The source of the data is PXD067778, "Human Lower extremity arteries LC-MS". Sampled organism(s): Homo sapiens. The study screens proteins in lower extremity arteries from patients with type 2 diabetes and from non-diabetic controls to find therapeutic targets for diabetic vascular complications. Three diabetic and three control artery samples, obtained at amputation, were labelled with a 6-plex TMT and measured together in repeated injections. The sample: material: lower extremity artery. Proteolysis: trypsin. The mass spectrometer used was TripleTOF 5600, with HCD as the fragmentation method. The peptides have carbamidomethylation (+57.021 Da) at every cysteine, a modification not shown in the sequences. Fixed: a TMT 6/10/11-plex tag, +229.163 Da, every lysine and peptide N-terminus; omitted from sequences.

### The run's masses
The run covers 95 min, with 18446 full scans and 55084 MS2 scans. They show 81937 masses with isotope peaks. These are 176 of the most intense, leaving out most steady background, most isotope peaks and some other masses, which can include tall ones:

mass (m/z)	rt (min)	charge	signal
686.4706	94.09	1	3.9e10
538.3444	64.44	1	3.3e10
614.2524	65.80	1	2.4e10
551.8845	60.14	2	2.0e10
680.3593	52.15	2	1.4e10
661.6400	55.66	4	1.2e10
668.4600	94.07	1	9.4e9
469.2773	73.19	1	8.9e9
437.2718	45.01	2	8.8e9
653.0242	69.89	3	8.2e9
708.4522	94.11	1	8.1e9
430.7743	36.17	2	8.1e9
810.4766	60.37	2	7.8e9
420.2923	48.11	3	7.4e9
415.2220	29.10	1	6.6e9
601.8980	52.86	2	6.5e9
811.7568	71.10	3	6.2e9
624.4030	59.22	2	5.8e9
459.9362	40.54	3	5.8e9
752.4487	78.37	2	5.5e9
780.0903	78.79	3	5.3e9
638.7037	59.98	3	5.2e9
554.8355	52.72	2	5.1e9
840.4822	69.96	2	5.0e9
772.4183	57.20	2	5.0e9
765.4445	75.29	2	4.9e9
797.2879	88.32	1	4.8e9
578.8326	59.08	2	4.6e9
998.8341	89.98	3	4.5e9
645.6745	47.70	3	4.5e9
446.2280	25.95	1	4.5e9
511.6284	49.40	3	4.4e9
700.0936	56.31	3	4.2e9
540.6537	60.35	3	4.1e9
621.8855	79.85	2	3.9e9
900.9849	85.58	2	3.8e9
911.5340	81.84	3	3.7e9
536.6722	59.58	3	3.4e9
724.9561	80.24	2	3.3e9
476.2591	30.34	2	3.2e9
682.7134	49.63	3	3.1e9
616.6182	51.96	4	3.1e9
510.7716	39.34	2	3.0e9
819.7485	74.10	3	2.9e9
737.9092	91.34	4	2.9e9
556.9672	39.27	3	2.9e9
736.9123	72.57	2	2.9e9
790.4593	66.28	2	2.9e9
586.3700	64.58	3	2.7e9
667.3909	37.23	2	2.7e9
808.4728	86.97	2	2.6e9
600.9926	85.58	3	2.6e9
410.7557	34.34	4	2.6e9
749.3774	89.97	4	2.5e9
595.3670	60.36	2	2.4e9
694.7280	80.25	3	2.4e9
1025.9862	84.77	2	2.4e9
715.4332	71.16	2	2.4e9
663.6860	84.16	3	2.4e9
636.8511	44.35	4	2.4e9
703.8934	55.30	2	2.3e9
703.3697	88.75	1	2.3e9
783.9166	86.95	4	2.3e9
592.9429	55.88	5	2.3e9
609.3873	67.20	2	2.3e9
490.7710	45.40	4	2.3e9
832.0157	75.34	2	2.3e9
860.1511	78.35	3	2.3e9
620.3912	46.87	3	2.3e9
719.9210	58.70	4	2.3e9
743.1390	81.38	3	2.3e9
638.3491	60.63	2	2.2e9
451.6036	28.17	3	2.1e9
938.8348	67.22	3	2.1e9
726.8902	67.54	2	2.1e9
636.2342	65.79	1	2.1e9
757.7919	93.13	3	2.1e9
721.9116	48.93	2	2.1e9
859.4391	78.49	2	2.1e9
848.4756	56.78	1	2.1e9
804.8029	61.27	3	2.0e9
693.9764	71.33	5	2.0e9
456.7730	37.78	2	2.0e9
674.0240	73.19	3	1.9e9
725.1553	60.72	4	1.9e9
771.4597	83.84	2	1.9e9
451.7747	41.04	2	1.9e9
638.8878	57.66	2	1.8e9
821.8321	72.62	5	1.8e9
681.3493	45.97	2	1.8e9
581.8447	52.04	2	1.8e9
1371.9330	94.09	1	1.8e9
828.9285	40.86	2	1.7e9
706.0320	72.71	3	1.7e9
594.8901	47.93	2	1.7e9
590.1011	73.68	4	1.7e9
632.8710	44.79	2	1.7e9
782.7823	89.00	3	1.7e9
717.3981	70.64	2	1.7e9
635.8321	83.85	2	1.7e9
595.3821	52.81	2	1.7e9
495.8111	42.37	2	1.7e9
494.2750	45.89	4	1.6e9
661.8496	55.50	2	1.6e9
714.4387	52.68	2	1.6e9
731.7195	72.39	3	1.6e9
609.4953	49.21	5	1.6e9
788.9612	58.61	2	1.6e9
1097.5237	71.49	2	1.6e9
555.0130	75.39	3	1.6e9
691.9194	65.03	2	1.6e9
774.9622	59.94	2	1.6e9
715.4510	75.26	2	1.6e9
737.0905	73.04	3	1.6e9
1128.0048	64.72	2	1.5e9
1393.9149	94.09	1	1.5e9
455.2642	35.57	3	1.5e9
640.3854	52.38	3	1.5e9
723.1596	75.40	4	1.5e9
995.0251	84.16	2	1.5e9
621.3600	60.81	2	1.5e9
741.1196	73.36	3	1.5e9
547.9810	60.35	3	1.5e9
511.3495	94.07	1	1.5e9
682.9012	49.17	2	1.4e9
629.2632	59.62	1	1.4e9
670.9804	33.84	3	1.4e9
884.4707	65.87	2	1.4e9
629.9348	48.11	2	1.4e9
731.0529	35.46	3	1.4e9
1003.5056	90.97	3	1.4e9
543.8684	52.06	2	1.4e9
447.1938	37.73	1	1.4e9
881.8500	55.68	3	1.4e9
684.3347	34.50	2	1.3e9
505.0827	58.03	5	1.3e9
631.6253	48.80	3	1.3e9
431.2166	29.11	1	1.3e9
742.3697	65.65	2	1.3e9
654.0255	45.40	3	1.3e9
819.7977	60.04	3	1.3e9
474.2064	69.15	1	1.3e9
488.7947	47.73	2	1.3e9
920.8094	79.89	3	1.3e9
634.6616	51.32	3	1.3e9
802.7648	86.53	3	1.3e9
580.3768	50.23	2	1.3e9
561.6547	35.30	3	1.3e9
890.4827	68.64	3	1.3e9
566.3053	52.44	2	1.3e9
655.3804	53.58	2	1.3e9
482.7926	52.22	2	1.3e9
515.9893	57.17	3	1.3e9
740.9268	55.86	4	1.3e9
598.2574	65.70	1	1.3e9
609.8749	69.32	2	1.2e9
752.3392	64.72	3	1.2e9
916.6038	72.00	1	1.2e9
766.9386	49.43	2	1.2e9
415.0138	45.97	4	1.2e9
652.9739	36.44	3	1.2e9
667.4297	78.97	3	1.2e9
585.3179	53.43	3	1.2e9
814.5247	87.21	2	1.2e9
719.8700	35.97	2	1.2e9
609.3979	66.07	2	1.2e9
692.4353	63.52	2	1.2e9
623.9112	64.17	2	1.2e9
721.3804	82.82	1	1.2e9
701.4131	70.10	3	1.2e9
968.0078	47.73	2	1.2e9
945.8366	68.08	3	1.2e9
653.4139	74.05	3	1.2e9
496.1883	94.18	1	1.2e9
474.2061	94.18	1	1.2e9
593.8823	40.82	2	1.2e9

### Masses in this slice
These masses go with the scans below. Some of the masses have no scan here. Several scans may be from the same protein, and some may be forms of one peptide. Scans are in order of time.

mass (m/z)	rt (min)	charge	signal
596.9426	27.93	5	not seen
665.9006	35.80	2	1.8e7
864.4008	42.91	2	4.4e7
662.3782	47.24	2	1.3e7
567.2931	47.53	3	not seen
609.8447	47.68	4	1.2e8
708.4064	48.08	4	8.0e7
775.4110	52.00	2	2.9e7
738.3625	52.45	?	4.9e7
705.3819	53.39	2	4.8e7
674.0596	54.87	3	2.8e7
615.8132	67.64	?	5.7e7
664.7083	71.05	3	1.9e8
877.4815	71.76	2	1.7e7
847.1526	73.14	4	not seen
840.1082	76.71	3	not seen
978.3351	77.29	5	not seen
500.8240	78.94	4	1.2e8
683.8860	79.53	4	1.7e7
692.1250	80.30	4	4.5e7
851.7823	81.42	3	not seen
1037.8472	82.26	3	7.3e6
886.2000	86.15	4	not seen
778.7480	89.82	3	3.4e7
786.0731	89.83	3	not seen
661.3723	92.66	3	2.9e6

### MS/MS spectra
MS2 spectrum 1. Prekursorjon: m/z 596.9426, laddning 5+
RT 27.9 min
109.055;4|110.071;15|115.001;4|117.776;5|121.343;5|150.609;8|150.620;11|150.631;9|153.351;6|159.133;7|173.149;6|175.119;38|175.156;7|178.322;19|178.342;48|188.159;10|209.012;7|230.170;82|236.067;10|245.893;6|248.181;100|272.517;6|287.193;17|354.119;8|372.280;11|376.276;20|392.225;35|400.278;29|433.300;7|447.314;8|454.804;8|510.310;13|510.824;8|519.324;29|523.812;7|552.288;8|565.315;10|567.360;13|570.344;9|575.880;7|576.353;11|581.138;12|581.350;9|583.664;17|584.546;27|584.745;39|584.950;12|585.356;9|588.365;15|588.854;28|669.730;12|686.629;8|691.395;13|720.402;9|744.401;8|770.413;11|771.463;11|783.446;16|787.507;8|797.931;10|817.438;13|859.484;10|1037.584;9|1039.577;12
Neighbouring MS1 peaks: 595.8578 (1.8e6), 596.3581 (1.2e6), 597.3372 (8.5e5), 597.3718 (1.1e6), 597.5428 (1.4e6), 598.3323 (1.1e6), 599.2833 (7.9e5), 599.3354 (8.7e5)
Explained peaks: nothing assigned
Rank 1: no confident match

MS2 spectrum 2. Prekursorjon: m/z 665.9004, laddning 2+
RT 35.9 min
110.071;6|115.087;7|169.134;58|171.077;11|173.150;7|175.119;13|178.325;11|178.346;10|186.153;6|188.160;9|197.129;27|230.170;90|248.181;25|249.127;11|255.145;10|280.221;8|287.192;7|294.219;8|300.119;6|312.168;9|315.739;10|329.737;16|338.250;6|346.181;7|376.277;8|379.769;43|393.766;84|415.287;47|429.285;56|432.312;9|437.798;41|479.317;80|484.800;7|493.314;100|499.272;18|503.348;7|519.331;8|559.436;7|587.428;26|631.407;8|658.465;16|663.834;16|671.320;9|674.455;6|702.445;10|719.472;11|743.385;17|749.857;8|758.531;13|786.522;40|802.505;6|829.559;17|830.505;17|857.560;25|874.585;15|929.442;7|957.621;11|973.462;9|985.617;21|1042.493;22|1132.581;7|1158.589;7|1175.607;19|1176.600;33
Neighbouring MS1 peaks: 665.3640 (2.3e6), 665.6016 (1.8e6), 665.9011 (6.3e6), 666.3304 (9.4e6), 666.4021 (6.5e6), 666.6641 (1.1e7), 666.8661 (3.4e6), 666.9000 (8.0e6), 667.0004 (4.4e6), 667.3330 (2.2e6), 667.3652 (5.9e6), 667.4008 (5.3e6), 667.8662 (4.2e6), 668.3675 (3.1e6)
Explained peaks:
249.127 y2
346.181 y3
587.428 b1
658.465 b2
786.522 b3
857.560 b4
429.285 b4²⁺
985.617 b5
493.314 b5²⁺
484.800 b5-NH3²⁺
559.436 a1
758.531 a3
957.621 a5
230.170 cleaved tag
Rank 1: KAQAQPVM (secure)

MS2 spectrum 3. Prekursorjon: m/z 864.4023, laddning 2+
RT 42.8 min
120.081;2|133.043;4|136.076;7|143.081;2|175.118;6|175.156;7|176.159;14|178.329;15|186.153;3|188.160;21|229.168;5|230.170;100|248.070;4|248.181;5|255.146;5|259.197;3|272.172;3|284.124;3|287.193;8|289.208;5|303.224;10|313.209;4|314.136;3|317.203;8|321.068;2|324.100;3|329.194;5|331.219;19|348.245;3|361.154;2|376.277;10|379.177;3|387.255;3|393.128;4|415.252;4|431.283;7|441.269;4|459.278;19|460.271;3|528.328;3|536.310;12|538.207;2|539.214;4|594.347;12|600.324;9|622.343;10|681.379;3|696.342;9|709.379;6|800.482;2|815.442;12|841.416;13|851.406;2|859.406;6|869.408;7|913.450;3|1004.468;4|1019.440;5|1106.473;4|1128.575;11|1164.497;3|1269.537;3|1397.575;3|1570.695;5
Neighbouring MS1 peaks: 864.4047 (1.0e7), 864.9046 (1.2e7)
Explained peaks:
376.277 y1
536.310 y2
696.342 y3
859.406 y4
1019.440 y5
1106.473 y6
1269.537 y7
1397.575 y8
331.219 b1
459.278 b2
622.343 b3
709.379 b4
869.408 b5
441.269 b2-H2O
851.406 b5-H2O
303.224 a1
431.283 a2
594.347 a3
681.379 a4
841.416 a5
133.043 imm(C(cam))
136.076 imm(Y)
230.170 cleaved tag
Rank 1: TQYSCYCCK (secure)

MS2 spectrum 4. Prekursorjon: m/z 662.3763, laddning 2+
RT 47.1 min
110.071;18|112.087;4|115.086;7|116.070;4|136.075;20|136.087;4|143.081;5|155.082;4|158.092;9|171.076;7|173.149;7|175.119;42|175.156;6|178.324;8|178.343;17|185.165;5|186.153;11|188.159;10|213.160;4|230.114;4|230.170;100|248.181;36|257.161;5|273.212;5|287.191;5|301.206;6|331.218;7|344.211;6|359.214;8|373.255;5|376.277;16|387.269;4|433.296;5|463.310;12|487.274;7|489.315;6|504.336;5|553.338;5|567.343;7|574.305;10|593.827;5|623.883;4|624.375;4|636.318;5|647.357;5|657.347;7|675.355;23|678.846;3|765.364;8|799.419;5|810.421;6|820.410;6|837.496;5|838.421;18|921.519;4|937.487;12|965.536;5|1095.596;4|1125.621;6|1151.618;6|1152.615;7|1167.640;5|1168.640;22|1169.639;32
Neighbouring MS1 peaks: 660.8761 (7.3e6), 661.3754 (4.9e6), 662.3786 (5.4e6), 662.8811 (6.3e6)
Explained peaks:
175.119 y1
387.269 y3
837.496 y7
965.536 y8
359.214 b1
487.274 b2
574.305 b3
675.355 b4
838.421 b5
937.487 b6
158.092 y1-NH3
257.161 y2-NH3
657.347 b4-H2O
820.410 b5-H2O
331.218 a1
647.357 a4
810.421 a5
112.087 imm(R-NH3)
136.075 imm(Y)
230.170 cleaved tag
Rank 1: EQSTYVLVR (secure)

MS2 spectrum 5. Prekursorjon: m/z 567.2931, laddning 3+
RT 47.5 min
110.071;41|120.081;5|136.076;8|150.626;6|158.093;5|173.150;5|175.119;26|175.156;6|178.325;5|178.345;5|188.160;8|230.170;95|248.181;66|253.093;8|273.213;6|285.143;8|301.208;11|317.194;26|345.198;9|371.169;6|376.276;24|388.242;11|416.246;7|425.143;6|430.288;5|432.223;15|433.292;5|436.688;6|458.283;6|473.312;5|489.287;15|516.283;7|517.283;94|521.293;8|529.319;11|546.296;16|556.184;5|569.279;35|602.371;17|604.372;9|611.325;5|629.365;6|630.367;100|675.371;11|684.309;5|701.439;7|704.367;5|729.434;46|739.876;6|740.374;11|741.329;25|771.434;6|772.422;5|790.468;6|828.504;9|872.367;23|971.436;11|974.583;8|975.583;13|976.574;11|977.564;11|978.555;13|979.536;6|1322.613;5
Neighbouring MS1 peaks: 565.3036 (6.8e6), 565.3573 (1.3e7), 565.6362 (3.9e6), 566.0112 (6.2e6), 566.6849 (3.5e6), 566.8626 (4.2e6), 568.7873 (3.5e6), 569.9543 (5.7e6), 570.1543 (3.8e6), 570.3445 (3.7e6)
Explained peaks:
175.119 y1
317.194 y3
432.223 y4
569.279 y5
285.143 y5²⁺
684.309 y6
741.329 y7
371.169 y7²⁺
872.367 y8
436.688 y8²⁺
971.436 y9
301.208 b1
388.242 b2
517.283 b3
630.367 b4
729.434 b5
828.504 b6
158.093 y1-NH3
273.213 a1
489.287 a3
602.371 a4
701.439 a5
253.093 internal DH
425.143 internal GDHD
110.071 imm(H)
230.170 cleaved tag
Rank 1: ASELVVMGDHDAAR (secure)

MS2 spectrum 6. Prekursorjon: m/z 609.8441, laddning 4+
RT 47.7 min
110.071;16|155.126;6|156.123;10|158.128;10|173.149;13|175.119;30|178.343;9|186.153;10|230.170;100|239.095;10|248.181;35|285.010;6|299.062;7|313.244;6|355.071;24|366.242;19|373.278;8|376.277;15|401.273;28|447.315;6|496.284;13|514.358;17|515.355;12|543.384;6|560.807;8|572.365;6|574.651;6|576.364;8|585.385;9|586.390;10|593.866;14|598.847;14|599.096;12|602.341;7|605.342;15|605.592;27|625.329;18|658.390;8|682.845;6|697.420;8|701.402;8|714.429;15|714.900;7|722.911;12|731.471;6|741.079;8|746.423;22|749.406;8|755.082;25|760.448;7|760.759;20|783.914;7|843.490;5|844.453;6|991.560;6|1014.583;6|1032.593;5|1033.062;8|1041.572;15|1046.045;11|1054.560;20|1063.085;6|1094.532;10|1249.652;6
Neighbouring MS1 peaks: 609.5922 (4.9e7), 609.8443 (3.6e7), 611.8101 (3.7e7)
Explained peaks: nothing assigned
Rank 1: no reliable match

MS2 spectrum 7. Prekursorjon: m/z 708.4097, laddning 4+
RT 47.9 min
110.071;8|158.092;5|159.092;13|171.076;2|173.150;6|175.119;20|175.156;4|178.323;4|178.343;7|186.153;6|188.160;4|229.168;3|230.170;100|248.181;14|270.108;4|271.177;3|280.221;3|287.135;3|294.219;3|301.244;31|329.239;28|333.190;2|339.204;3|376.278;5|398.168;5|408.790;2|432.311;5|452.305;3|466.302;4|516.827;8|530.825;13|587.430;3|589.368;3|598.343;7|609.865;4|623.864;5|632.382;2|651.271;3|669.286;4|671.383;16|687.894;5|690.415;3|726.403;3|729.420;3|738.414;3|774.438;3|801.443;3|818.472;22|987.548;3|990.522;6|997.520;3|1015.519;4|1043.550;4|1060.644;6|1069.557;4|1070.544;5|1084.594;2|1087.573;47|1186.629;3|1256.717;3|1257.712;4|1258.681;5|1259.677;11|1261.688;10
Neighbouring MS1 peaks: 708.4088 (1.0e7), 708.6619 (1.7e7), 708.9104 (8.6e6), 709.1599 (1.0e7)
Explained peaks:
175.119 y1
333.190 y3
671.383 y6
1256.717 y9
587.430 b1
294.219 b1²⁺
466.302 b5²⁺
1060.644 b6
530.825 b6²⁺
623.864 b7²⁺
687.894 b8²⁺
738.414 b9²⁺
158.092 y1-NH3
729.420 b9-H2O²⁺
159.092 imm(W)
230.170 cleaved tag
1257.712 y9 13C
Rank 1: KVGTSEWQTVNNKPIQGTR (secure)

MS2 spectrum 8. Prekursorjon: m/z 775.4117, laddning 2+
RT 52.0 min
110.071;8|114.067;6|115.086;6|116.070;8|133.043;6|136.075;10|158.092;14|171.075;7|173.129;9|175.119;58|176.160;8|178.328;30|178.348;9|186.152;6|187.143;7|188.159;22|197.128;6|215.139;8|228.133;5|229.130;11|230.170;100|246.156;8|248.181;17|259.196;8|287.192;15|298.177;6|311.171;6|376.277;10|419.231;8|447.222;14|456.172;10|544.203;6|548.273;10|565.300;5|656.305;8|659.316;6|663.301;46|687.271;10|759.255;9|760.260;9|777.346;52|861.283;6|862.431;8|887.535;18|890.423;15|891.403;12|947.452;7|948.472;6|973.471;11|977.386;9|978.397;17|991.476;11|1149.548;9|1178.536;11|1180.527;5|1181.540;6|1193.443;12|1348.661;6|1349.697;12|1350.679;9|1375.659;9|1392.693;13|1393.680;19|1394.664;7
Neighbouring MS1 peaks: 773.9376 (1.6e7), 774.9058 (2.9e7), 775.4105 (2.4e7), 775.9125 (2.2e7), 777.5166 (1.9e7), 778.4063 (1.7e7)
Explained peaks:
175.119 y1
246.156 y2
887.535 y8
287.192 b1
447.222 b2
548.273 b3
663.301 b4
777.346 b5
890.423 b6
991.476 b7
158.092 y1-NH3
229.130 y2-NH3
973.471 b7-H2O
259.196 a1
419.231 a2
862.431 a6
133.043 imm(C(cam))
230.170 cleaved tag
Rank 1: GCTDNLTLTVAR (secure)

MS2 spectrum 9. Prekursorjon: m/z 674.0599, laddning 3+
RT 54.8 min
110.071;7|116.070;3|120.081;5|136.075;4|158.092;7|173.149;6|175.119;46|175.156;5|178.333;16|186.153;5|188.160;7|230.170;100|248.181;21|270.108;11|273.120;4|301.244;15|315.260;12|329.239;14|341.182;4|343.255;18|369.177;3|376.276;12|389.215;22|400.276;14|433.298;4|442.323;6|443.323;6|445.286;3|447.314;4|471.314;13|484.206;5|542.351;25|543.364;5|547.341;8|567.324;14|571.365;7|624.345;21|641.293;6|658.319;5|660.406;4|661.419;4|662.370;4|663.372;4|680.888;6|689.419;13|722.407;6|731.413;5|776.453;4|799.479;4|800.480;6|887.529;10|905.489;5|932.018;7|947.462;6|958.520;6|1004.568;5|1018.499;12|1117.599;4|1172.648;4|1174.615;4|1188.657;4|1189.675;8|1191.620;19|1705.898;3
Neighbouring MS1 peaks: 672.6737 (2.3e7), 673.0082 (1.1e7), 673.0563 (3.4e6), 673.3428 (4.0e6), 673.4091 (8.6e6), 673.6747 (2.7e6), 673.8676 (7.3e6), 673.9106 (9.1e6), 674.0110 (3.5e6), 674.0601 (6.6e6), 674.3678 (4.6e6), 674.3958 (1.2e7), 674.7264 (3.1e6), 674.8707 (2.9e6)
Explained peaks:
175.119 y1
660.406 y6
887.529 y8
343.255 b1
567.324 b6²⁺
624.345 b7²⁺
680.888 b8²⁺
731.413 b9²⁺
158.092 y1-NH3
722.407 b9-H2O²⁺
315.260 a1
230.170 cleaved tag
Rank 1: IKGCTDNLTLTVAR (probable)
Apparently also in the isolation window: VAAAFPGDVDR/2 at m/z 673.87, with y3 389.215, b2 400.276, b3 471.314, b4 542.351, y6 658.319, b5 689.419, y9 947.462, b8 958.520, y10 1018.499

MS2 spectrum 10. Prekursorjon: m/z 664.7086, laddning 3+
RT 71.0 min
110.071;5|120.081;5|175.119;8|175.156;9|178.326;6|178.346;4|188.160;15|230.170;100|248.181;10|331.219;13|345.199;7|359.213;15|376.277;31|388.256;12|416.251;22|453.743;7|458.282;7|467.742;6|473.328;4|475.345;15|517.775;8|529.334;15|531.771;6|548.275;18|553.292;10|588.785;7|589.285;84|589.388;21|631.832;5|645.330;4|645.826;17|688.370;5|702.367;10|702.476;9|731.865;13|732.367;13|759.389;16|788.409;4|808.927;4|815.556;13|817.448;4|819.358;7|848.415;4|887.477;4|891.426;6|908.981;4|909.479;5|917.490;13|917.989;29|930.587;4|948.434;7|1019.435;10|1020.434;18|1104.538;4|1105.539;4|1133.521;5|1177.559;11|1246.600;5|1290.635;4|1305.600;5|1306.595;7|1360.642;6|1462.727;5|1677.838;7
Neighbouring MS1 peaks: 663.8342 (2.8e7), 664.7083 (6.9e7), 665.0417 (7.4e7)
Explained peaks:
376.277 y1
475.345 y2
817.448 y9²⁺
359.213 b1
458.282 b2
759.389 b8²⁺
808.927 b9²⁺
331.219 a1
120.081 imm(F)
230.170 cleaved tag
Rank 1: EVKEM[+15.9949]EQFVK with a sodium ion in place of a proton (+21.982 Da); the site is not settled (outside chance)

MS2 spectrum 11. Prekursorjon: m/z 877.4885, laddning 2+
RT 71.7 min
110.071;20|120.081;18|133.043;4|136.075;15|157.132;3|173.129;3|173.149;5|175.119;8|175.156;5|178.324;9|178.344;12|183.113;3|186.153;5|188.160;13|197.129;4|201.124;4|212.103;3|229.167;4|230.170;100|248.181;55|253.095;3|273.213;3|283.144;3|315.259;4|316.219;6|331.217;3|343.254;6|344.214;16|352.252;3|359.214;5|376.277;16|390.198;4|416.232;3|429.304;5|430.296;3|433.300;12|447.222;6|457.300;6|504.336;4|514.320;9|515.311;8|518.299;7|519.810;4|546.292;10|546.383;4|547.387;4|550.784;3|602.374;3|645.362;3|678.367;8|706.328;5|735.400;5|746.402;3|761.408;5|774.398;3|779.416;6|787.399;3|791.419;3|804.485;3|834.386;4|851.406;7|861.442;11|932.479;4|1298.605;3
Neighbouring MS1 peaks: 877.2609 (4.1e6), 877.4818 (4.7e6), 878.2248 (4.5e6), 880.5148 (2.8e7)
Explained peaks:
376.277 y1
433.300 y2
546.383 y3
344.214 b1
457.300 b2
514.320 b3
645.362 b4
746.402 b5
861.442 b6
932.479 b7
804.485 y5-H2O
316.219 a1
429.304 a2
120.081 imm(F)
230.170 cleaved tag
Rank 1: NLGMTDAFELGK (probable)

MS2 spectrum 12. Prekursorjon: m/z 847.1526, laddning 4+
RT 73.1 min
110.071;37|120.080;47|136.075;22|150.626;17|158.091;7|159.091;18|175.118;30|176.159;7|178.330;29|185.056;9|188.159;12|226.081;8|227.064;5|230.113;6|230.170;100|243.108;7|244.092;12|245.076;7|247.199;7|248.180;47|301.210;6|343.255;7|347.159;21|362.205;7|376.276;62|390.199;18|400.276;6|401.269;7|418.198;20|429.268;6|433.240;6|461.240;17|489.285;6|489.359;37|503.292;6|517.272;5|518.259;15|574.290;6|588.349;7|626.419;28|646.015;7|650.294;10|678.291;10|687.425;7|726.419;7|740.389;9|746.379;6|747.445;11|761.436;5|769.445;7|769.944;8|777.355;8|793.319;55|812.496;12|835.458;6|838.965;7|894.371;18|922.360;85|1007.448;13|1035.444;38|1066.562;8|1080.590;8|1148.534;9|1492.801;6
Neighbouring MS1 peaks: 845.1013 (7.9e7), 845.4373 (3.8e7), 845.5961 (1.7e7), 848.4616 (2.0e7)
Explained peaks:
376.276 y1
489.359 y2
626.419 y3
812.496 y4
390.199 b1
461.240 b2
518.259 b3
678.291 b4
793.319 b5
922.360 b6
1035.444 b7
1148.534 b8
362.205 a1
650.294 a4
894.371 a6
1007.448 a7
226.081 internal NE-H2O
230.113 internal TQ
243.108 internal NQ
244.092 internal NE
245.076 internal DE
110.071 imm(H)
120.080 imm(F)
136.075 imm(Y)
159.091 imm(W)
230.170 cleaved tag
Rank 1: CAGCDELIFSNEYTQAENQNWHLK (secure)

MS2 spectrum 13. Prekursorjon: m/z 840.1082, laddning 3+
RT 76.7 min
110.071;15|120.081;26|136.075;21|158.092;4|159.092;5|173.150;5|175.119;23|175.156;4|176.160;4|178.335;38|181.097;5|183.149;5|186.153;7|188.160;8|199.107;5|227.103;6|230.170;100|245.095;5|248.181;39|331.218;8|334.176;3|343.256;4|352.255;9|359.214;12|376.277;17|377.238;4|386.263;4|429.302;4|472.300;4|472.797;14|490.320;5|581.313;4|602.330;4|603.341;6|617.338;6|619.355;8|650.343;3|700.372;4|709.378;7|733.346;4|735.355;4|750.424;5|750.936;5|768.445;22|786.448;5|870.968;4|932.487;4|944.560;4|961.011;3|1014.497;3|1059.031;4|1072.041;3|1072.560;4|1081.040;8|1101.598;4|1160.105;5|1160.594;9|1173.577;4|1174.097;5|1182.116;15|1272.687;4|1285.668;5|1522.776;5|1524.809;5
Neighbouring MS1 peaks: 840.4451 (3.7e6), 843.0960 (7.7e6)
Explained peaks:
175.119 y1
768.445 y6
1285.668 y11
359.214 b1
472.300 b2
472.797 b4²⁺
617.338 b6²⁺
709.378 b8²⁺
961.011 b13²⁺
158.092 y1-NH3
581.313 y4-NH3
1072.041 y16-NH3²⁺
700.372 b8-H2O²⁺
331.218 a1
334.176 internal GLY
120.081 imm(F)
136.075 imm(Y)
230.170 cleaved tag
Rank 1: EIKDECPSAFDGLYFLR (secure)

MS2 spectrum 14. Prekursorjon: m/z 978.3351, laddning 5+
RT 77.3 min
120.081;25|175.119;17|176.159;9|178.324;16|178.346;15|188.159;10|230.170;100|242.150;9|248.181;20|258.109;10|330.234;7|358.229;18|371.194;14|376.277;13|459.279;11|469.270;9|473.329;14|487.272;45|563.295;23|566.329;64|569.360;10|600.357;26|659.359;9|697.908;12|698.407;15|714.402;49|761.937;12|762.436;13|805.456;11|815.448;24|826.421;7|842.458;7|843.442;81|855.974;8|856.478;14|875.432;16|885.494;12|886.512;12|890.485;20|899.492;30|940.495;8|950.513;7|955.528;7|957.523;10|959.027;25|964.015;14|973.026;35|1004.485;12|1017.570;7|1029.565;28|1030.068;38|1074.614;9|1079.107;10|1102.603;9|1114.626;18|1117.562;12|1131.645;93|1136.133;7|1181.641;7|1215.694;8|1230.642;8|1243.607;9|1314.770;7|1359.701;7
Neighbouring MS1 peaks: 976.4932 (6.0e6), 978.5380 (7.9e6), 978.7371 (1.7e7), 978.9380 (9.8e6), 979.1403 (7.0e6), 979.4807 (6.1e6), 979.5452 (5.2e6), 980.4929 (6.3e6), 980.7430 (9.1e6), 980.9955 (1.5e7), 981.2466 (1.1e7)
Explained peaks:
175.119 y1
563.295 y5
1131.645 y8
566.329 y8²⁺
358.229 b1
487.272 b2
600.357 b3
714.402 b4
843.442 b5
940.495 b6
697.908 b8²⁺
761.937 b9²⁺
805.456 b10²⁺
855.974 b11²⁺
899.492 b12²⁺
973.026 b13²⁺
1029.565 b14²⁺
1079.107 b15²⁺
1017.570 y7-NH3
1114.626 y8-NH3
826.421 b5-NH3
890.485 b12-H2O²⁺
964.015 b13-H2O²⁺
330.234 a1
459.279 a2
815.448 a5
242.150 internal LQ
258.109 internal QE
371.194 internal LQE
569.360 internal PNK
659.359 internal EKGD
120.081 imm(F)
230.170 cleaved tag
698.407 b8²⁺ 13C
762.436 b9²⁺ 13C
856.478 b11²⁺ 13C
1030.068 b14²⁺ 13C
Rank 1: QELNEPPKQSTSFLVLQEILESEEKGDPNKPSGFR (secure)

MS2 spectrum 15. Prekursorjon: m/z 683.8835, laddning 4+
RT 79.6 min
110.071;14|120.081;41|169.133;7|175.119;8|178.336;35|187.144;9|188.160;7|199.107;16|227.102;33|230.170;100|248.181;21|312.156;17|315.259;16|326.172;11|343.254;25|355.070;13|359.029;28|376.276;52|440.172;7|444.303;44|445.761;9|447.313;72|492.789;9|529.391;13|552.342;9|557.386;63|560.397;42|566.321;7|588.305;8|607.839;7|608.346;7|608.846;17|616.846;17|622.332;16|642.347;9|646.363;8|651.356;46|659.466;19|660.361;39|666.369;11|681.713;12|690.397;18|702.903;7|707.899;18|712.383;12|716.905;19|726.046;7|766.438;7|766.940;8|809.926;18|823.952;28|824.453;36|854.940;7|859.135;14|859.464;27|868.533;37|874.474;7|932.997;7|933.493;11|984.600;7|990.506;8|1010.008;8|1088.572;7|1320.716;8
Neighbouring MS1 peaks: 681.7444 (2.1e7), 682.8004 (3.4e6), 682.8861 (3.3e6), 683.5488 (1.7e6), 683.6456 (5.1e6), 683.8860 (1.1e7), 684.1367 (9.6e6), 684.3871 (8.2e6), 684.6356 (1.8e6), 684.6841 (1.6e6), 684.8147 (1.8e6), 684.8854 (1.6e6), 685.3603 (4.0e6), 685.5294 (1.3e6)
Explained peaks:
376.276 y1
447.313 y2
712.383 y4
666.369 y7²⁺
809.926 y10²⁺
859.464 y11²⁺
932.997 y12²⁺
622.332 y12³⁺
990.506 y13²⁺
1088.572 y15²⁺
726.046 y15³⁺
343.254 b1
444.303 b2
557.386 b3
868.533 b6
315.259 a1
529.391 a3
312.156 internal PVD
120.081 imm(F)
230.170 cleaved tag
933.493 y12²⁺ 13C
Rank 1: ITLPVDFVTADKFDENAK + a sodium ion in place of a proton (+21.982 Da) (site open) (probable)

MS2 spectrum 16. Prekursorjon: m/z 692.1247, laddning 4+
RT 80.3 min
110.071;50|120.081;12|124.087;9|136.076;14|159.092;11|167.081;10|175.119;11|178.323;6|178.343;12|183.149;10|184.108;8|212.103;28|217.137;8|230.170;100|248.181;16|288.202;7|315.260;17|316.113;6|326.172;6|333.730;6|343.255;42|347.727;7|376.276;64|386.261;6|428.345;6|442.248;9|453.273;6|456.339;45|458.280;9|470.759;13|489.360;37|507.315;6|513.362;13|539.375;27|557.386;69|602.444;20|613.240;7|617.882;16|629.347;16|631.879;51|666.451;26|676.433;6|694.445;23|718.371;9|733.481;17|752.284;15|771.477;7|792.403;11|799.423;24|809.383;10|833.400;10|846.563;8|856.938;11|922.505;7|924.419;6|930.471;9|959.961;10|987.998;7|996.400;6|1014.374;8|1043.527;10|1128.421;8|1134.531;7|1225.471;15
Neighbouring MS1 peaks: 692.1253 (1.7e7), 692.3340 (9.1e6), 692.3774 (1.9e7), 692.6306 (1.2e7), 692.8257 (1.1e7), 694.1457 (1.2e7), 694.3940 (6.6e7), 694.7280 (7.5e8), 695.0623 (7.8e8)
Explained peaks:
376.276 y1
489.360 y2
602.444 y3
733.481 y4
846.563 y5
987.998 y15²⁺
343.255 b1
456.339 b2
557.386 b3
694.445 b4
347.727 b4²⁺
453.273 b6²⁺
539.375 b3-H2O
676.433 b4-H2O
315.260 a1
428.345 a2
666.451 a4
184.108 internal PN-CO
212.103 internal PN
110.071 imm(H)
120.081 imm(F)
230.170 cleaved tag
Rank 1: IITHPNFNGNTLDNDIMLIK with an aluminium ion in place of three protons (+23.958 Da) (unlocalised) (probable)

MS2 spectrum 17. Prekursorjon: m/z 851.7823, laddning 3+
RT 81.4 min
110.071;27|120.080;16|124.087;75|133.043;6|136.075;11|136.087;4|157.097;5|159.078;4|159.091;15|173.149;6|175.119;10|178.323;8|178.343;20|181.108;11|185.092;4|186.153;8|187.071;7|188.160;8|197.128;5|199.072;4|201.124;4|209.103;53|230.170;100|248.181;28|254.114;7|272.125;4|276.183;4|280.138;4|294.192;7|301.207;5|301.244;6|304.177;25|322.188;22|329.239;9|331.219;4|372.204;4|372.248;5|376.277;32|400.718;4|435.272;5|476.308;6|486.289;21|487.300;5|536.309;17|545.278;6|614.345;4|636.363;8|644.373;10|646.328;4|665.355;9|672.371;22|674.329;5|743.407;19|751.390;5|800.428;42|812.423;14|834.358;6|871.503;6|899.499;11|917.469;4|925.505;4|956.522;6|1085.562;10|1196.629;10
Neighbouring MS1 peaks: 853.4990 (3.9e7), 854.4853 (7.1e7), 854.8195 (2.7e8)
Explained peaks:
376.277 y1
536.309 y2
665.355 y3
812.423 y4
925.505 y5
1196.629 y8
301.207 b1
372.248 b2
486.289 b3
672.371 b4
743.407 b5
800.428 b6
899.499 b7
956.522 b8
1085.562 b9
644.373 a4
871.503 a7
254.114 internal PSS-H2O
272.125 internal PSS
120.080 imm(F)
133.043 imm(C(cam))
159.091 imm(W)
230.170 cleaved tag
Rank 1: AANWAGVGELSAPSSLFECK selected as M+1 (secure)

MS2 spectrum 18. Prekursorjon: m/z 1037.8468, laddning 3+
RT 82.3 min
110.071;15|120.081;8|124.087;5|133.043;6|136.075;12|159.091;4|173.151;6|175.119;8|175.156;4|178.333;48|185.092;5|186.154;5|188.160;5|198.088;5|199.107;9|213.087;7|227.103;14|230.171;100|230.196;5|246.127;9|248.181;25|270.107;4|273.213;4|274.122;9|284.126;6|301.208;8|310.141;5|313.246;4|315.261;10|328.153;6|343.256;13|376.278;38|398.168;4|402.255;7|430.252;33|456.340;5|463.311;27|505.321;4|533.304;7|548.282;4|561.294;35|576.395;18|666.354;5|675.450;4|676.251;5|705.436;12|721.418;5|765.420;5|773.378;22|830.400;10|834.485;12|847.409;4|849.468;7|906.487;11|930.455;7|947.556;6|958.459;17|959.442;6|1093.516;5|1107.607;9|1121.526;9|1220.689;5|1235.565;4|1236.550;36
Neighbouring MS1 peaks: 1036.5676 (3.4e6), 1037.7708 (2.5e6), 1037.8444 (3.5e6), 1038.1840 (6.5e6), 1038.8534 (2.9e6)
Explained peaks:
376.278 y1
463.311 y2
576.395 y3
705.436 y4
834.485 y5
947.556 y6
1107.607 y7
1220.689 y8
301.208 b1
430.252 b2
561.294 b3
773.378 b5
830.400 b6
958.459 b7
1121.526 b8
1236.550 b9
273.213 a1
402.255 a2
533.304 a3
930.455 a7
185.092 internal PD-CO
199.107 internal PE-CO
213.087 internal PD
227.103 internal PE
246.127 internal LC-CO
274.122 internal LC
310.141 internal PET-H2O
328.153 internal PET
398.168 internal PDGQ
133.043 imm(C(cam))
136.075 imm(Y)
230.171 cleaved tag
Rank 1: AEMPDGQYDPETGTGLLCIEELSK (secure)

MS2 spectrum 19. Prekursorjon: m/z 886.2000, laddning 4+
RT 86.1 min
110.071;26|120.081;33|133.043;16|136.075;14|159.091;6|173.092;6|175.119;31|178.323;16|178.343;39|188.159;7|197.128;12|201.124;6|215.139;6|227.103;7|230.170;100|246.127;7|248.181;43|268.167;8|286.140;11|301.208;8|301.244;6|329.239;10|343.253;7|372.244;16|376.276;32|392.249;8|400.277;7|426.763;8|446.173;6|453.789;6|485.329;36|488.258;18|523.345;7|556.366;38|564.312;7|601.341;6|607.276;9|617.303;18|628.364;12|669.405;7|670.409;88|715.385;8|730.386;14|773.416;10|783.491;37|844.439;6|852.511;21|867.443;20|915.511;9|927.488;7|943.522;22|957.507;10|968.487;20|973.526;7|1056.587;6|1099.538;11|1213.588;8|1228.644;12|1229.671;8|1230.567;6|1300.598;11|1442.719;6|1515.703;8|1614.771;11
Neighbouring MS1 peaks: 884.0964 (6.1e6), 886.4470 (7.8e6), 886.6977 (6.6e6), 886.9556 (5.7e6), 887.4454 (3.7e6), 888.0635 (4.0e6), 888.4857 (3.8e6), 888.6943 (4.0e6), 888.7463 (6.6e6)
Explained peaks:
175.119 y1
488.258 y4
617.303 y5
730.386 y6
867.443 y7
968.487 y8
1099.538 y9
1213.588 y10
1300.598 y11
1515.703 y13
301.208 b1
372.244 b2
485.329 b3
556.366 b4
670.409 b5
783.491 b6
943.522 b7
1228.644 b10
173.092 internal TA
197.128 internal IT-H2O
215.139 internal IT
286.140 internal IGD
446.173 internal CIGD
110.071 imm(H)
133.043 imm(C(cam))
230.170 cleaved tag
Rank 1: AALANLCIGDVITAIDGENTSNMTHLEAQNR (secure)

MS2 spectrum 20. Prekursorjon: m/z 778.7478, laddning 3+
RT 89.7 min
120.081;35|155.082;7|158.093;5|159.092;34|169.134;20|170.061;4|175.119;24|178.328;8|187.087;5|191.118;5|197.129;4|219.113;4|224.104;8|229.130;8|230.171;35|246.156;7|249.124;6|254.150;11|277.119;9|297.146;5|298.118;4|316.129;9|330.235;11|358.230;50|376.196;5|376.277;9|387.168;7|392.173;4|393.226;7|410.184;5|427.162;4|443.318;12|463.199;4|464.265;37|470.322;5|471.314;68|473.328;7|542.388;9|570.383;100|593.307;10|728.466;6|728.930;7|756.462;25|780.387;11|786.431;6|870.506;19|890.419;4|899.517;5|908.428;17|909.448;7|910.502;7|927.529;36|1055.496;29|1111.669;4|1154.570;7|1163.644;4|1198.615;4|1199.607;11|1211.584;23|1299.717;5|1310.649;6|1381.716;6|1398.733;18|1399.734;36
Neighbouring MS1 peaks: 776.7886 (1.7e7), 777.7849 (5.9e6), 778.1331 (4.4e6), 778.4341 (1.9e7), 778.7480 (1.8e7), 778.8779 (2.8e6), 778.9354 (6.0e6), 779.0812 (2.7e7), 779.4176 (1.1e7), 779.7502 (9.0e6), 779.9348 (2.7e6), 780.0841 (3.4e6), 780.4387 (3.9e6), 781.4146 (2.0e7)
Explained peaks:
175.119 y1
246.156 y2
393.226 y3
464.265 y4
593.307 y5
908.428 y7
1055.496 y8
1154.570 y9
1211.584 y10
1310.649 y11
358.230 b1
471.314 b2
570.383 b3
756.462 b4
870.506 b5
927.529 b6
158.093 y1-NH3
229.130 y2-NH3
376.196 y3-NH3
890.419 y7-H2O
910.502 b6-NH3
1163.644 b9-NH3
330.235 a1
443.318 a2
542.388 a3
728.466 a4
155.082 internal GP
169.134 internal PV-CO
191.118 internal AF-CO
197.129 internal PV
219.113 internal AF
249.124 internal FE-CO
254.150 internal GPV
277.119 internal FE
298.118 internal EW-H2O
316.129 internal EW
387.168 internal WEA
463.199 internal FEW
120.081 imm(F)
159.092 imm(W)
230.171 cleaved tag
Rank 1: QIVWNGPVGVFEWEAFAR (secure)

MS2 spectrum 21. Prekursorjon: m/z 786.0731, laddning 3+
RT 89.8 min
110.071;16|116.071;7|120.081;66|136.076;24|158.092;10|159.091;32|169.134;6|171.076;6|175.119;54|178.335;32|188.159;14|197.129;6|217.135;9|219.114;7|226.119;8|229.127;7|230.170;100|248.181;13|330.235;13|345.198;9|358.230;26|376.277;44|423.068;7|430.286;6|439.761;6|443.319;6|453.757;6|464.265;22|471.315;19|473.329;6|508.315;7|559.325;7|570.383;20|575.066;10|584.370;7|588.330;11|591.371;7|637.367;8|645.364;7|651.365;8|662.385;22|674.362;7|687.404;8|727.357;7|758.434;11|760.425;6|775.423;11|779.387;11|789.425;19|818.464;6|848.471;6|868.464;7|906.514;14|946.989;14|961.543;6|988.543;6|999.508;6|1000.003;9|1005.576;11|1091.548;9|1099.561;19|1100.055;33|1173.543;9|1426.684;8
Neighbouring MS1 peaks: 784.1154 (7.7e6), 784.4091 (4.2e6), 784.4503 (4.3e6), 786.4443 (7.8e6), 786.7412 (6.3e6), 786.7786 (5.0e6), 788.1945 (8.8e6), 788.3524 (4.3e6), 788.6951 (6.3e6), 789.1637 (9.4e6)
Explained peaks:
175.119 y1
464.265 y4
779.387 y6
1000.003 y17²⁺
358.230 b1
471.315 b2
570.383 b3
158.092 y1-NH3
229.127 y2-NH3
330.235 a1
443.319 a2
120.081 imm(F)
159.091 imm(W)
230.170 cleaved tag
Rank 1: QIVWNGPVGVFEWEAFAR with a sodium ion in place of a proton (+21.982 Da); the site is not settled (uncertain)

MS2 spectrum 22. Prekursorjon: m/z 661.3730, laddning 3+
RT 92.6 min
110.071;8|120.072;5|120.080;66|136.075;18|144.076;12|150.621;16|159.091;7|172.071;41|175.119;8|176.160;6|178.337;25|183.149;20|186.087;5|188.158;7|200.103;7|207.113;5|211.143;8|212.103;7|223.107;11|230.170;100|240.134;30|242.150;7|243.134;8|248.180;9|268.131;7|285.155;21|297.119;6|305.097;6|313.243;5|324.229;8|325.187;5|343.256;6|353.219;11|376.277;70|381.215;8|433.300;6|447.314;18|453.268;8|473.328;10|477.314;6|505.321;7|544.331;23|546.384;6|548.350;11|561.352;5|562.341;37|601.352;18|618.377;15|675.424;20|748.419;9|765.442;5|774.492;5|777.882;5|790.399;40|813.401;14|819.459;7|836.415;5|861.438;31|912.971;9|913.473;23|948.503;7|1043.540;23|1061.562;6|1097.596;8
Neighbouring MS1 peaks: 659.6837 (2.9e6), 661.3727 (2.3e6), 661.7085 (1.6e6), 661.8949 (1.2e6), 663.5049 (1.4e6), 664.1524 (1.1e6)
Explained peaks:
376.277 y1
505.321 y2
562.341 y3
675.424 y4
774.492 y5
561.352 y8²⁺
544.331 b3
790.399 b5
861.438 b6
1061.562 b8
1043.540 b8-H2O
120.080 imm(F)
230.170 cleaved tag
Rank 1: SNLMDAISFVLGEK (secure)

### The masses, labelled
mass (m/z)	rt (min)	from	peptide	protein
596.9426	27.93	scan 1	not assigned	-
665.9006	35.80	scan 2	KAQAQPVM	ATP5PB
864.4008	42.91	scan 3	TQYSCYCCK	TES
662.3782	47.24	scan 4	EQSTYVLVR	MYOM3
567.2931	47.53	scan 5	ASELVVMGDHDAAR	MYOM3
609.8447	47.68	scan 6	not assigned	-
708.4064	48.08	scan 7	KVGTSEWQTVNNKPIQGTR	MYOM3
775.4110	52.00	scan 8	GCTDNLTLTVAR	PDLIM1
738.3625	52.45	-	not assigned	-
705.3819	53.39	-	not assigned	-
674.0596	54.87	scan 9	IKGCTDNLTLTVAR	PDLIM1
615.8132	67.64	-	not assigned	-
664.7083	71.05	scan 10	EVKEM[+15.9949]EQFVK with a sodium ion in place of a proton (+21.982 Da) (unlocalised) (only a guess)	TES, if the peptide is right
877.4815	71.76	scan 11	NLGMTDAFELGK	SERPINB6
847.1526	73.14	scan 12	CAGCDELIFSNEYTQAENQNWHLK	TES
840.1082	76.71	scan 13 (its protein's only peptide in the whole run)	EIKDECPSAFDGLYFLR	ITLN1 (rests on one peptide)
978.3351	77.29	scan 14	QELNEPPKQSTSFLVLQEILESEEKGDPNKPSGFR	PDLIM1
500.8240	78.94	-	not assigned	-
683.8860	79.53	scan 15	ITLPVDFVTADKFDENAK with a sodium ion in place of a proton (+21.982 Da) (unlocalised)	PGK1
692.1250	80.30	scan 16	IITHPNFNGNTLDNDIMLIK plus an aluminium ion in place of three protons (+23.958 Da), site not determined	Trypsin (P00761) of Sus scrofa, a contaminant
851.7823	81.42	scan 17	AANWAGVGELSAPSSLFECK selected as M+1	MYOM3
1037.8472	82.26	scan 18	AEMPDGQYDPETGTGLLCIEELSK	MYOM3
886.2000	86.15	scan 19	AALANLCIGDVITAIDGENTSNMTHLEAQNR	PDLIM1
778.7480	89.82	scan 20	QIVWNGPVGVFEWEAFAR	PGK1
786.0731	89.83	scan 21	QIVWNGPVGVFEWEAFAR + a sodium ion in place of a proton (+21.982 Da) (site open) (only a guess)	PGK1, if the peptide is right
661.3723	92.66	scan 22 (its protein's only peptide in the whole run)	SNLMDAISFVLGEK	SMC1A (rests on one peptide)

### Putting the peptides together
- Scans 3 and 12: 2 peptides of Testin (TES, Q9UGI8). These scans cover residues 232-240 and 301-324 of its 421 residues. Scan 10 may belong here too.
- Scans 4, 5, 7, 17 and 18: 5 peptides of Myomesin-3 (MYOM3, Q5VTT5). These scans cover residues 355-363, 461-474, 639-657, 776-795 and 1158-1181 of its 1437 residues.
- Scans 8, 9, 14 and 19: 4 peptides of PDZ and LIM domain protein 1 (PDLIM1, O00151). These scans cover residues 39-83 and 204-238 of its 329 residues.
- Scans 15 and 20: 2 peptides of Phosphoglycerate kinase 1 (PGK1, P00558). These scans cover residues 280-297 and 333-350 of its 417 residues. Scan 21 may belong here too.